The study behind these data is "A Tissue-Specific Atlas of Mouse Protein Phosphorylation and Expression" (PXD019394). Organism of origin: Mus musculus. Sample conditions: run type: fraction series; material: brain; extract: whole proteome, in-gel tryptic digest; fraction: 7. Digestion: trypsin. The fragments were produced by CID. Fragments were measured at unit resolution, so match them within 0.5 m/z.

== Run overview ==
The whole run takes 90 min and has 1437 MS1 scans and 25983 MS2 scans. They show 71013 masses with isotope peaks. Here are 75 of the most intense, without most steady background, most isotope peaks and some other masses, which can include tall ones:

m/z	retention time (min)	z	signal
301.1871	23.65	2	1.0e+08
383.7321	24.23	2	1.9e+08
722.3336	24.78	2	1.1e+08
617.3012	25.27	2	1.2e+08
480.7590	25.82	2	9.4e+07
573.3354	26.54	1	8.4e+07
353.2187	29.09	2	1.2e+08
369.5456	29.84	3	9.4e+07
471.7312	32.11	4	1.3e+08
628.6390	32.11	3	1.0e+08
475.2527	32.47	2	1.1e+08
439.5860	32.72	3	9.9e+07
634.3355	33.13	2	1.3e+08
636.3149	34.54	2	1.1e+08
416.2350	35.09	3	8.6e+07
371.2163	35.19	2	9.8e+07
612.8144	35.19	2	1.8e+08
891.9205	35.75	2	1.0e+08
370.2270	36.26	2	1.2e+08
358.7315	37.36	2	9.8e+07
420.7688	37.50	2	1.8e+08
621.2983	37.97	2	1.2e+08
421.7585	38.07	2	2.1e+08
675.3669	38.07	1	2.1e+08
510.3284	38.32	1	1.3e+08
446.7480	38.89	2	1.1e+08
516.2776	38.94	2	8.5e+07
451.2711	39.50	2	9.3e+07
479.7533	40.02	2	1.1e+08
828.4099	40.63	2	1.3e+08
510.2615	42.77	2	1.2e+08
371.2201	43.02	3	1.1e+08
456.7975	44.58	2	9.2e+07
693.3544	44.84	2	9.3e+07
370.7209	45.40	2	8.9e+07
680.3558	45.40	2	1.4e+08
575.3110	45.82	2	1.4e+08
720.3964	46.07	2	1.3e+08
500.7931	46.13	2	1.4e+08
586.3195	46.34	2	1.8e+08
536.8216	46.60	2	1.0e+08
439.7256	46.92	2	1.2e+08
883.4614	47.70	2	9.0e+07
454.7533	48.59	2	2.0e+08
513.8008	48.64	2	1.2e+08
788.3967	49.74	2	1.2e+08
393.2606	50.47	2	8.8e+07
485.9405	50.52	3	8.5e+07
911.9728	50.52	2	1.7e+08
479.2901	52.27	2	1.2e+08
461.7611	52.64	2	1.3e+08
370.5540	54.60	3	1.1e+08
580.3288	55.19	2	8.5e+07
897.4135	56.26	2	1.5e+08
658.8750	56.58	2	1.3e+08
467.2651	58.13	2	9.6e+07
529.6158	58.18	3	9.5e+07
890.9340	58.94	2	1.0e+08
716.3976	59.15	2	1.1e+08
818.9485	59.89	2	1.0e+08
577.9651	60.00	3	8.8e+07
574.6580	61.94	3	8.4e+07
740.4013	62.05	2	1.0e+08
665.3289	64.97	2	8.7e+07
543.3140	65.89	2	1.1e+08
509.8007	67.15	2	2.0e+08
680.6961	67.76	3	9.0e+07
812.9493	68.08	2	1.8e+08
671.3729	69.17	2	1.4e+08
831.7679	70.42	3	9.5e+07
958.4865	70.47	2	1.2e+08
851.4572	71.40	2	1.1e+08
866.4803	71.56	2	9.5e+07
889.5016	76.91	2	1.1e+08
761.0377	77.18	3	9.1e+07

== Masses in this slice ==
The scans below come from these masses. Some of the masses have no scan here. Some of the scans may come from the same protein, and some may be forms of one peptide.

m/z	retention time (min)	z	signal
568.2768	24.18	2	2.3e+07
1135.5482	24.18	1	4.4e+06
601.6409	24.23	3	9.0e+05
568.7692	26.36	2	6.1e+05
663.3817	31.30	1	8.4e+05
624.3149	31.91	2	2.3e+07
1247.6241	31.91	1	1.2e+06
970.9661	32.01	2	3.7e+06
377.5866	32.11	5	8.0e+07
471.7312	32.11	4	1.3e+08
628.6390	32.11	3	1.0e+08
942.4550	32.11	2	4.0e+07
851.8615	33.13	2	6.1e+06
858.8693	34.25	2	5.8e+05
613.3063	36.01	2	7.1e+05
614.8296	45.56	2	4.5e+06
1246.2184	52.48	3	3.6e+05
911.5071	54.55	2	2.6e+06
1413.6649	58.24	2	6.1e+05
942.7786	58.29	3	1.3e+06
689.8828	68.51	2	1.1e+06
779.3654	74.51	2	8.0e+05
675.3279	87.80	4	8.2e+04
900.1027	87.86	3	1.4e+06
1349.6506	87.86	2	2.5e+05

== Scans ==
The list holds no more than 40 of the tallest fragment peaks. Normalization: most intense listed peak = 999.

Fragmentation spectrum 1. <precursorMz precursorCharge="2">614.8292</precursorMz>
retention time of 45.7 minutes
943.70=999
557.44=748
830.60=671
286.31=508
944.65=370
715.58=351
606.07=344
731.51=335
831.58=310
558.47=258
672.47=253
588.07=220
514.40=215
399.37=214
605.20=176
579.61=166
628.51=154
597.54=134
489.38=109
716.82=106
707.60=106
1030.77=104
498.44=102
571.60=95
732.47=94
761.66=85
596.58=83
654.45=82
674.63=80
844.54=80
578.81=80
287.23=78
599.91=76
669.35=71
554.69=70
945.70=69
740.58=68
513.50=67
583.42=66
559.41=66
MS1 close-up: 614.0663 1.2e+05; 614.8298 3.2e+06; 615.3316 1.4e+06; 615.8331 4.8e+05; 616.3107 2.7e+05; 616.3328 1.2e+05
Interpretation: LD(cam)IDSAPITAR
Match probability: 75%
Close rivals: none of these (25%)
From: Pyruvate kinase PKM (Pkm, P52480), if the peptide is right
Matched peaks: 943.70 is y9 | 557.44 is y5 | 830.60 is y8 | 286.31 is b2 | 944.65 is y9 isotope | 715.58 is y7 | 606.07 is parent-H2O++ | 831.58 is y8 isotope | 672.47 is b6 | 514.40 is b4 | 399.37 is b3 | 628.51 is y6 | 654.45 is b6-H2O | 583.42 is b5-H2O

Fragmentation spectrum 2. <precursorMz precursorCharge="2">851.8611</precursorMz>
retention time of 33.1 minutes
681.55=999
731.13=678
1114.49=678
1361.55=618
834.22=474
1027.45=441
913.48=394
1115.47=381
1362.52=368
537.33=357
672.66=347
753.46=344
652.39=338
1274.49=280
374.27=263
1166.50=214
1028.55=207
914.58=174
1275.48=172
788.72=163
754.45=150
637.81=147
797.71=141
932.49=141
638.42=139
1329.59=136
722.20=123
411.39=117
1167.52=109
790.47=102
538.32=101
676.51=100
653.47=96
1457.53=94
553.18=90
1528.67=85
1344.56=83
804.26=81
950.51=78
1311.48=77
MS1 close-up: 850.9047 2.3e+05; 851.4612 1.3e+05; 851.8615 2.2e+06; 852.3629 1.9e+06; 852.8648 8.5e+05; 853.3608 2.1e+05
Interpretation: ELVSC(cam)SNC(cam)TDYQAR
Match probability: 99%
From: Serine--tRNA ligase, cytoplasmic (Sars1, P26638)
Matched peaks: 681.55 is y11++ | 731.13 is y12++ | 1114.49 is y9 | 1361.55 is y11 | 1027.45 is y8 | 913.48 is y7 | 1115.47 is y9 isotope | 1362.52 is y11 isotope | 537.33 is y4 | 753.46 is y6 | 652.39 is y5 | 1274.49 is y10 | 374.27 is y3 | 1166.50 is b10 | 1028.55 is y8 isotope | 914.58 is y7 isotope | 1275.48 is y10 isotope | 754.45 is y6 isotope | 637.81 is y10++ | 932.49 is b8-H2O | 1329.59 is b11 | 411.39 is b4-H2O | 1167.52 is b10 isotope | 790.47 is b7 | 538.32 is y4 isotope | 676.51 is b6 | 653.47 is y5 isotope | 1457.53 is b12 | 1528.67 is b13 | 1344.56 is y11-NH3 | 950.51 is b8 | 1311.48 is b11-H2O

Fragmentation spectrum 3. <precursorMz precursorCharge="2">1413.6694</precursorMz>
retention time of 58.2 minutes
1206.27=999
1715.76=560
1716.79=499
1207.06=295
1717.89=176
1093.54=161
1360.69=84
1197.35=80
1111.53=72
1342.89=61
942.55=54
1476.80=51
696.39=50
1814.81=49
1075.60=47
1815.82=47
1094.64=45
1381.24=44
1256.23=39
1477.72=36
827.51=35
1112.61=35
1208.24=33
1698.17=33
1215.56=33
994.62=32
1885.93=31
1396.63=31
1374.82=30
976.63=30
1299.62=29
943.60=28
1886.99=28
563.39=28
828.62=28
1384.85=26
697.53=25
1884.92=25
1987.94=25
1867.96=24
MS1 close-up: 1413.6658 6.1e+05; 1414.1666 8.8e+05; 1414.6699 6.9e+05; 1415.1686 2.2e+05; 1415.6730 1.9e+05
Interpretation: AASSVPETPTAVPAASSSSWDTYYQPR
Match probability: 90%
From: Phosphatidylserine lipase ABHD16A (Abhd16a, Q9Z1Q2)
Matched peaks: 1206.27 is y22++ | 1715.76 is y15 | 1716.79 is y15 isotope | 1093.54 is b12-H2O | 1342.89 is y25++ | 942.55 is y7 | 1476.80 is y12 | 1814.81 is y16 | 1815.82 is y16 isotope | 1094.64 is b12-H2O isotope | 1477.72 is y12 isotope | 827.51 is y6 | 1215.56 is y9 | 994.62 is b11-H2O | 563.39 is y4 | 1884.92 is b20

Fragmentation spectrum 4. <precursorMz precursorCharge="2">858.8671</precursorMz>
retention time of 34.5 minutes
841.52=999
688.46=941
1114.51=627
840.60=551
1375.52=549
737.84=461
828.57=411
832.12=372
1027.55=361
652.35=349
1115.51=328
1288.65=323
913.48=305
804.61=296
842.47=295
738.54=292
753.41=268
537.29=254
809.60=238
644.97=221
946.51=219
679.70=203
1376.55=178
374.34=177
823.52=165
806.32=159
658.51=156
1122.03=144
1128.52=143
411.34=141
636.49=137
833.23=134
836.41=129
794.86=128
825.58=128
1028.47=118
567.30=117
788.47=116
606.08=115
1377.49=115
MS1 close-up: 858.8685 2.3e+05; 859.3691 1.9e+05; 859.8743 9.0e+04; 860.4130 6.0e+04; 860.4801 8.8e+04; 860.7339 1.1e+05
Compared with scan 2, this peptide measures about 14.01 Da heavier. Shared peaks include that scan's y3, y4, y5, y6, y7, y8 and y9. Shifted by that mass, divided by the ion's charge: scan 2's b7 to 804.61, y10 to 1288.65, y10++ to 644.97, y11 to 1375.52, y11++ to 688.46.
Interpretation: ELVSC(pam)SNC(cam)TDYQAR
Match probability: 90%
From: Serine--tRNA ligase, cytoplasmic (Sars1, P26638)
Matched peaks: 688.46 is y11++ | 1114.51 is y9 | 1375.52 is y11 | 737.84 is y12++ | 1027.55 is y8 | 652.35 is y5 | 1115.51 is y9 isotope | 1288.65 is y10 | 913.48 is y7 | 804.61 is b7 | 753.41 is y6 | 537.29 is y4 | 644.97 is y10++ | 946.51 is b8-H2O | 1376.55 is y11 isotope | 374.34 is y3 | 411.34 is b4-H2O | 1028.47 is y8 isotope

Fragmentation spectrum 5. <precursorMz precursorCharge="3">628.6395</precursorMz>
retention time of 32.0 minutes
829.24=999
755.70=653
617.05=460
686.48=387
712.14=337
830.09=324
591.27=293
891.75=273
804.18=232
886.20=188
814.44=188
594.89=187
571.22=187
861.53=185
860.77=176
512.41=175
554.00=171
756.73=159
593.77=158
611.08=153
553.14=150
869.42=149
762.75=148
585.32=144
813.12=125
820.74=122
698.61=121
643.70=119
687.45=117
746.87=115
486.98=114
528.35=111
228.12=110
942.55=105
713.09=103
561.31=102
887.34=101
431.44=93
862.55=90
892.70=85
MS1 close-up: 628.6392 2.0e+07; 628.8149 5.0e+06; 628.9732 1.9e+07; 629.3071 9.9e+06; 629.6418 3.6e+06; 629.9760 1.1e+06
Interpretation: LNFSHGTHEYHAETIK
Match probability: 99%
From: Pyruvate kinase PKM (Pkm, P52480)
Matched peaks: 829.24 is y14++ | 755.70 is y13++ | 712.14 is y12++ | 591.27 is y15+++ | 886.20 is y15++ | 861.53 is y7 | 512.41 is b9++ | 593.77 is b10++ | 553.14 is y14+++ | 869.42 is b15++ | 762.75 is b13++ | 813.12 is b14++ | 643.70 is y11++ | 228.12 is b2 | 561.31 is y5 | 431.44 is y7++ | 862.55 is y7 isotope

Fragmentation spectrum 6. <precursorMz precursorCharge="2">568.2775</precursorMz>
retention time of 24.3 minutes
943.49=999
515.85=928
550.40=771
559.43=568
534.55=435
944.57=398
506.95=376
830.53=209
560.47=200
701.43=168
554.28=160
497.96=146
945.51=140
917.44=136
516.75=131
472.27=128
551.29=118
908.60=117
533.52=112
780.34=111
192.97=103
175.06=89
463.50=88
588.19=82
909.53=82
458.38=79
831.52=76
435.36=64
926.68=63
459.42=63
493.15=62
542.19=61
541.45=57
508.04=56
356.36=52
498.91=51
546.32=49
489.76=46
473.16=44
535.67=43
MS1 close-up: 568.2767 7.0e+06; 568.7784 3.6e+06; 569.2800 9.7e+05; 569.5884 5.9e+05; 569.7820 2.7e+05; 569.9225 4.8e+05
Interpretation: LNKTDEEISS
Match probability: 99%
From: Syntaxin-binding protein 1 (Stxbp1, O08599)
Matched peaks: 943.49 is b8 | 515.85 is b9++ | 559.43 is parent-H2O++ | 944.57 is b8 isotope | 830.53 is b7 | 701.43 is b6 | 554.28 is b5-H2O | 472.27 is b8++ | 908.60 is y8 | 780.34 is y7 | 192.97 is y2 | 175.06 is y2-H2O | 909.53 is y8 isotope | 831.52 is b7 isotope | 435.36 is y4 | 926.68 is b8-NH3 | 356.36 is b3 | 546.32 is y5-H2O

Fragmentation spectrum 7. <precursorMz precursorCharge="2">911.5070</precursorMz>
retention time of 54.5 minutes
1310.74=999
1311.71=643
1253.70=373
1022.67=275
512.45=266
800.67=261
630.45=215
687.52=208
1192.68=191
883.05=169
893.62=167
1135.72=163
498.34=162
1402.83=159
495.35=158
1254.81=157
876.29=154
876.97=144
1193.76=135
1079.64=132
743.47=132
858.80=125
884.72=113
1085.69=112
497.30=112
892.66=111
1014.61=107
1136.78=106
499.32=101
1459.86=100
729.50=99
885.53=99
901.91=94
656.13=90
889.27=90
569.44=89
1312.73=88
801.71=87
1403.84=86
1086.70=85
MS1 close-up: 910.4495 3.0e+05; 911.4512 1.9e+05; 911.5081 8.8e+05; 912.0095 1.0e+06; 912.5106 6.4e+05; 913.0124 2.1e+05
Interpretation: KGVNLPGAAVD(cam)LPAVSEK
Match probability: 30%
Close rivals: KGVNLPGAAVDLPAVSE(cam)K (5%); none of these (65%)
The site of the modification is ambiguous.
From: Pyruvate kinase PKM (Pkm, P52480), if the peptide is right
Matched peaks for the leading candidate: 1310.74 is y13 | 1311.71 is y13 isotope | 512.45 is b5 | 630.45 is y6 | 1192.68 is b12 | 495.35 is b5-NH3 | 1193.76 is b12 isotope | 1079.64 is b11 | 743.47 is y7 | 1085.69 is y10 | 1014.61 is y9 | 1459.86 is b15 | 656.13 is y13++ | 1086.70 is y10 isotope

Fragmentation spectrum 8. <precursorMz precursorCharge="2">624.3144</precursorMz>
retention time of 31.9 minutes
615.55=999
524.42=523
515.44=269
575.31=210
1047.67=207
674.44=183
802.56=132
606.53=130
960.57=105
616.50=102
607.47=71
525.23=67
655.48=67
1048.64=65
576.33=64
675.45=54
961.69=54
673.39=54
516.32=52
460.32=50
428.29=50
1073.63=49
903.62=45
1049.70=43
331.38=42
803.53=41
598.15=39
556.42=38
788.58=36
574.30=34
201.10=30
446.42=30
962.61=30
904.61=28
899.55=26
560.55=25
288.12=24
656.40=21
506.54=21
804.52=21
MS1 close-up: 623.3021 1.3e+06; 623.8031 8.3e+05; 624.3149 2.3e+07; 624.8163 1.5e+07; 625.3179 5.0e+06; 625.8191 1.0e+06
Interpretation: DSQDEVKSLAR
Match probability: 99%
From: Microtubule-associated serine/threonine-protein kinase 4 (Mast4, Q811L6)
Matched peaks: 615.55 is parent-H2O++ | 575.31 is b5 | 674.44 is b6 | 802.56 is y7 or b7 | 655.48 is y6-H2O | 576.33 is b5 isotope | 675.45 is b6 isotope | 673.39 is y6 | 1073.63 is b10 | 331.38 is b3 | 556.42 is y5-H2O | 446.42 is y4 | 899.55 is y8-H2O

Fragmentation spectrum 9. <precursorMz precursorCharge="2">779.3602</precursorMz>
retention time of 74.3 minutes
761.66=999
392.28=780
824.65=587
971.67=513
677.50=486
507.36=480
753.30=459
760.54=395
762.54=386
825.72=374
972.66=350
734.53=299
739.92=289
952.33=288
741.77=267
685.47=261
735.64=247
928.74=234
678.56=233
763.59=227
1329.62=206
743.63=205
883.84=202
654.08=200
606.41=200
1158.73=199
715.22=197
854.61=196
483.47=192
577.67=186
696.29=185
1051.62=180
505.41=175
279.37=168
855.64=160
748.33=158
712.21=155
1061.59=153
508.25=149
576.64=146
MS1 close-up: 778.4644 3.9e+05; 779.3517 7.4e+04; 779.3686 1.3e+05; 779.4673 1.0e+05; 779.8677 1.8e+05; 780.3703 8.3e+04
Interpretation: IDGDWFFAVADSSK
Match probability: 90%
From: Leucine-rich repeat LGI family member 3 (Lgi3, Q8K406)
Matched peaks: 824.65 is y8 | 971.67 is y9 | 677.50 is y7 | 507.36 is y5 | 825.72 is y8 isotope | 972.66 is y9 isotope | 734.53 is b6 | 952.33 is b8 | 678.56 is y7 isotope | 1329.62 is y12 | 606.41 is y6 | 1051.62 is b9 | 508.25 is y5 isotope

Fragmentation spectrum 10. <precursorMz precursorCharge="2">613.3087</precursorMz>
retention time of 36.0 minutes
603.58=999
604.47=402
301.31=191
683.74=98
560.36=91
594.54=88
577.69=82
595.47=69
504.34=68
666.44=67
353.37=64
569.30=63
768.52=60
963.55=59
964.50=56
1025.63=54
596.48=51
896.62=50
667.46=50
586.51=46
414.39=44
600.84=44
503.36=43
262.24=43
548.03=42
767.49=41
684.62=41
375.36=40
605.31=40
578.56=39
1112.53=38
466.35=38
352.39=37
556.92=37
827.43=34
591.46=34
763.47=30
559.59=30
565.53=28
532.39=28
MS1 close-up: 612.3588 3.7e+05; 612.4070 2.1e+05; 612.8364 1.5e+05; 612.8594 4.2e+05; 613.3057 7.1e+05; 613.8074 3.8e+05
Interpretation: ISEQ(deam)TYQLSR
Match probability: 70%
Close rivals: ISEQTYQ(deam)LSR (25%)
The site of the modification is ambiguous.
From: Syntaxin-binding protein 1 (Stxbp1, O08599)
Matched peaks for the leading candidate: 560.36 is b5 | 666.44 is y5 | 964.50 is b8 | 1025.63 is y8 | 896.62 is y7 | 503.36 is y4 | 262.24 is y2 | 767.49 is y6 | 375.36 is y3 | 1112.53 is y9 | 556.92 is y9++ | 532.39 is a5

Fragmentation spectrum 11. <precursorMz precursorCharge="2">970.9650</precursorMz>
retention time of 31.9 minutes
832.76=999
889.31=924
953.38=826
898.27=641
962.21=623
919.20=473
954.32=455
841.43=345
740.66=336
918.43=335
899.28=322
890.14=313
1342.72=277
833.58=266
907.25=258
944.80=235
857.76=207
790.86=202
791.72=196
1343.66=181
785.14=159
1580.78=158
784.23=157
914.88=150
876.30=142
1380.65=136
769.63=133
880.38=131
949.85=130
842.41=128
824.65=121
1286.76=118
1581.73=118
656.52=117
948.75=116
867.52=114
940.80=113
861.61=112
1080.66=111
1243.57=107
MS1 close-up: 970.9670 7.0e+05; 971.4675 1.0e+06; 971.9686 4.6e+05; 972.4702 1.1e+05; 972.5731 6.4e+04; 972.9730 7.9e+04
Interpretation: unknown

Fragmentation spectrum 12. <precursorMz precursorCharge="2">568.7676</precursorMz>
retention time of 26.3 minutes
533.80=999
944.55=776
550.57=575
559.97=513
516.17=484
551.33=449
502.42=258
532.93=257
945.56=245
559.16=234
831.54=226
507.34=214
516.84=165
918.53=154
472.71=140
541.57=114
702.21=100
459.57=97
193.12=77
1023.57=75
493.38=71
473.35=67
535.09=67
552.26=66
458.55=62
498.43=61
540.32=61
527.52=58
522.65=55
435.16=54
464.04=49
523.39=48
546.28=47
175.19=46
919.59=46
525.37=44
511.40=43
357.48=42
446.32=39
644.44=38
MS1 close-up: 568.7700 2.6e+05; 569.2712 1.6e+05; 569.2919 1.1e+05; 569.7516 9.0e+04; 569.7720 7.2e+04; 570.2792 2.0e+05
Compared with scan 6, the neutral mass is about 0.98 Da heavier. Recurring here: scan 6's b8++, b9++, y2 and y4.
Interpretation: LN(deam)KTDEEISS
Match probability: 95%
From: Syntaxin-binding protein 1 (Stxbp1, O08599)
Matched peaks: 944.55 is b8 | 559.97 is parent-H2O++ | 516.17 is b9++ | 945.56 is b8 isotope | 831.54 is b7 | 507.34 is b9-H2O++ | 472.71 is b8++ | 702.21 is b6 | 193.12 is y2 | 1023.57 is y9 | 458.55 is b4 | 435.16 is y4 | 546.28 is y5-H2O | 175.19 is y2-H2O | 357.48 is b3

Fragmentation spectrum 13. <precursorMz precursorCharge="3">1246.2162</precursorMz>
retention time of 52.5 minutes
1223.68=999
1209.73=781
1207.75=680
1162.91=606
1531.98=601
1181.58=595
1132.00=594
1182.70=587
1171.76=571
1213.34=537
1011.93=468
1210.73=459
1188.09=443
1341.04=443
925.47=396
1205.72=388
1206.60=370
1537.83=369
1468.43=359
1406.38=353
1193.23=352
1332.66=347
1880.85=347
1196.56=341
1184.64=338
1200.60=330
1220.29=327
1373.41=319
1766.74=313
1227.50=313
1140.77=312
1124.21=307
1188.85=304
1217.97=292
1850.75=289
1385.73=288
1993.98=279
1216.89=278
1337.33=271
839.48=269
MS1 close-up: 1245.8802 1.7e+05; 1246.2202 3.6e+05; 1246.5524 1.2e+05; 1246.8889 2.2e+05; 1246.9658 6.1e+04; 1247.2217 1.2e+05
Interpretation: not identified

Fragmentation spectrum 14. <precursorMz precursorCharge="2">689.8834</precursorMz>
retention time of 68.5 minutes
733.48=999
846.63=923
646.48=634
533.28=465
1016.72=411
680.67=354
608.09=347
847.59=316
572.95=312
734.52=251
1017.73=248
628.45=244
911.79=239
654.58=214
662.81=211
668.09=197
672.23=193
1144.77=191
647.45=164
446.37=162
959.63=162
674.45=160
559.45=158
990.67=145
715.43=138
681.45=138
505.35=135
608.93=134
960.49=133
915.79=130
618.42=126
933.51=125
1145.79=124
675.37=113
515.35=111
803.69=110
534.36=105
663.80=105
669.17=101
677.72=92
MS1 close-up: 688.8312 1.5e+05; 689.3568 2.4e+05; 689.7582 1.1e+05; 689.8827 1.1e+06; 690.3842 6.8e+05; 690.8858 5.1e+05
Interpretation: AYGAGLLSSIGELK
Match probability: 99%
From: Tryptophan 5-hydroxylase 2 (Tph2, Q8CGV2)
Matched peaks: 733.48 is y7 | 846.63 is y8 | 646.48 is y6 or b7 | 533.28 is b6 | 1016.72 is y10 | 680.67 is parent-H2O++ | 847.59 is y8 isotope | 572.95 is y12++ | 734.52 is y7 isotope | 1017.73 is y10 isotope | 628.45 is b7-H2O or y6-H2O | 654.58 is y13++ | 1144.77 is y12 | 446.37 is y4 | 959.63 is y9 | 559.45 is y5 | 990.67 is b11 | 715.43 is b8-H2O | 505.35 is a6 | 618.42 is a7 | 933.51 is b10 | 1145.79 is y12 isotope | 515.35 is b6-H2O | 534.36 is b6 isotope

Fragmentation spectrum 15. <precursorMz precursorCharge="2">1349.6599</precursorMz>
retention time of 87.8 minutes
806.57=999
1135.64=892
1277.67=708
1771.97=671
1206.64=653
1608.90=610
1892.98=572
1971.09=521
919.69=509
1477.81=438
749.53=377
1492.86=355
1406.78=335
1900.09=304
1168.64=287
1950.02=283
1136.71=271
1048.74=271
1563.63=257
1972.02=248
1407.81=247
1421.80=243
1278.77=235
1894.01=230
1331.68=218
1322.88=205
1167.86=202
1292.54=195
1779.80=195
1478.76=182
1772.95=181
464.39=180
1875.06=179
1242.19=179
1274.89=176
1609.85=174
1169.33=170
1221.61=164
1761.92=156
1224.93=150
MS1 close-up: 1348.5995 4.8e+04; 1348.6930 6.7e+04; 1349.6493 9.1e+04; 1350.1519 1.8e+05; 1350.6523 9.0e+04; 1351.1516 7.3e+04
Interpretation: VTN(deam)GELLAQYMAEAASELGPSTPYGK
Match probability: 85%
Close rivals: none of these (15%)
From: Endophilin-B2 (Sh3glb2, Q8R3V5)
Matched peaks: 806.57 is y8 | 1135.64 is y11 | 1277.67 is y13 | 1771.97 is y17 | 1206.64 is y12 | 1608.90 is y16 | 1892.98 is b18 | 1971.09 is y19 | 919.69 is y9 | 1477.81 is y15 | 749.53 is y7 | 1492.86 is b14 | 1406.78 is y14 | 1900.09 is y18 | 1950.02 is b19 | 1136.71 is y11 isotope | 1048.74 is y10 | 1972.02 is y19 isotope | 1407.81 is y14 isotope | 1421.80 is b13 | 1278.77 is y13 isotope | 1894.01 is b18 isotope | 1779.80 is b17 | 1478.76 is y15 isotope | 1772.95 is y17 isotope | 464.39 is y4 | 1875.06 is b18-H2O | 1609.85 is y16 isotope | 1221.61 is b11 | 1761.92 is b17-H2O

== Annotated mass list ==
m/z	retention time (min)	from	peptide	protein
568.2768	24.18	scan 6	LNKTDEEISS	Stxbp1
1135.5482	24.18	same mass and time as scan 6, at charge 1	LNKTDEEISS	Stxbp1
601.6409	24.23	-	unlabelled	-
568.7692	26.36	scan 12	LN(deam)KTDEEISS	Stxbp1
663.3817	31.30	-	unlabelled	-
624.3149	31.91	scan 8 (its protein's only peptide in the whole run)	DSQDEVKSLAR	Mast4 (rests on one peptide)
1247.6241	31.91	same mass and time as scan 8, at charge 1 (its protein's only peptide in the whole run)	DSQDEVKSLAR	Mast4 (rests on one peptide)
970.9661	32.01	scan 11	unlabelled	-
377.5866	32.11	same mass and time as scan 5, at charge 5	LNFSHGTHEYHAETIK	Pkm
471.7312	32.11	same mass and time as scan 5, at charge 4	LNFSHGTHEYHAETIK	Pkm
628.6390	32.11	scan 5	LNFSHGTHEYHAETIK	Pkm
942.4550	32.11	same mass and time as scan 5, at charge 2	LNFSHGTHEYHAETIK	Pkm
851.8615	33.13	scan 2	ELVSC(cam)SNC(cam)TDYQAR	Sars1
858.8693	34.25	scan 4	ELVSC(pam)SNC(cam)TDYQAR	Sars1
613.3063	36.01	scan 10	ISEQ(deam)TYQLSR (site uncertain)	Stxbp1
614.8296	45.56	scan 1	LD(cam)IDSAPITAR (uncertain)	Pkm, if the peptide is right
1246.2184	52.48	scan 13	unlabelled	-
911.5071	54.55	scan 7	KGVNLPGAAVD(cam)LPAVSEK (only a guess)	Pkm, if the peptide is right
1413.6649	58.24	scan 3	AASSVPETPTAVPAASSSSWDTYYQPR	Abhd16a
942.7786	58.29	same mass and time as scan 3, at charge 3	AASSVPETPTAVPAASSSSWDTYYQPR	Abhd16a
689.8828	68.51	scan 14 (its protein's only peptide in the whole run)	AYGAGLLSSIGELK	Tph2 (rests on one peptide)
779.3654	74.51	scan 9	IDGDWFFAVADSSK	Lgi3
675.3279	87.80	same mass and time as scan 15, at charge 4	VTN(deam)GELLAQYMAEAASELGPSTPYGK	Sh3glb2
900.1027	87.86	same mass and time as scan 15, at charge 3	VTN(deam)GELLAQYMAEAASELGPSTPYGK	Sh3glb2
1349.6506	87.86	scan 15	VTN(deam)GELLAQYMAEAASELGPSTPYGK	Sh3glb2

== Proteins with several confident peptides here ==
- Scans 6, 10 and 12: 2 peptides of Syntaxin-binding protein 1 (Stxbp1, O08599). These scans cover residues 468-477 and 585-594 of its 594 residues.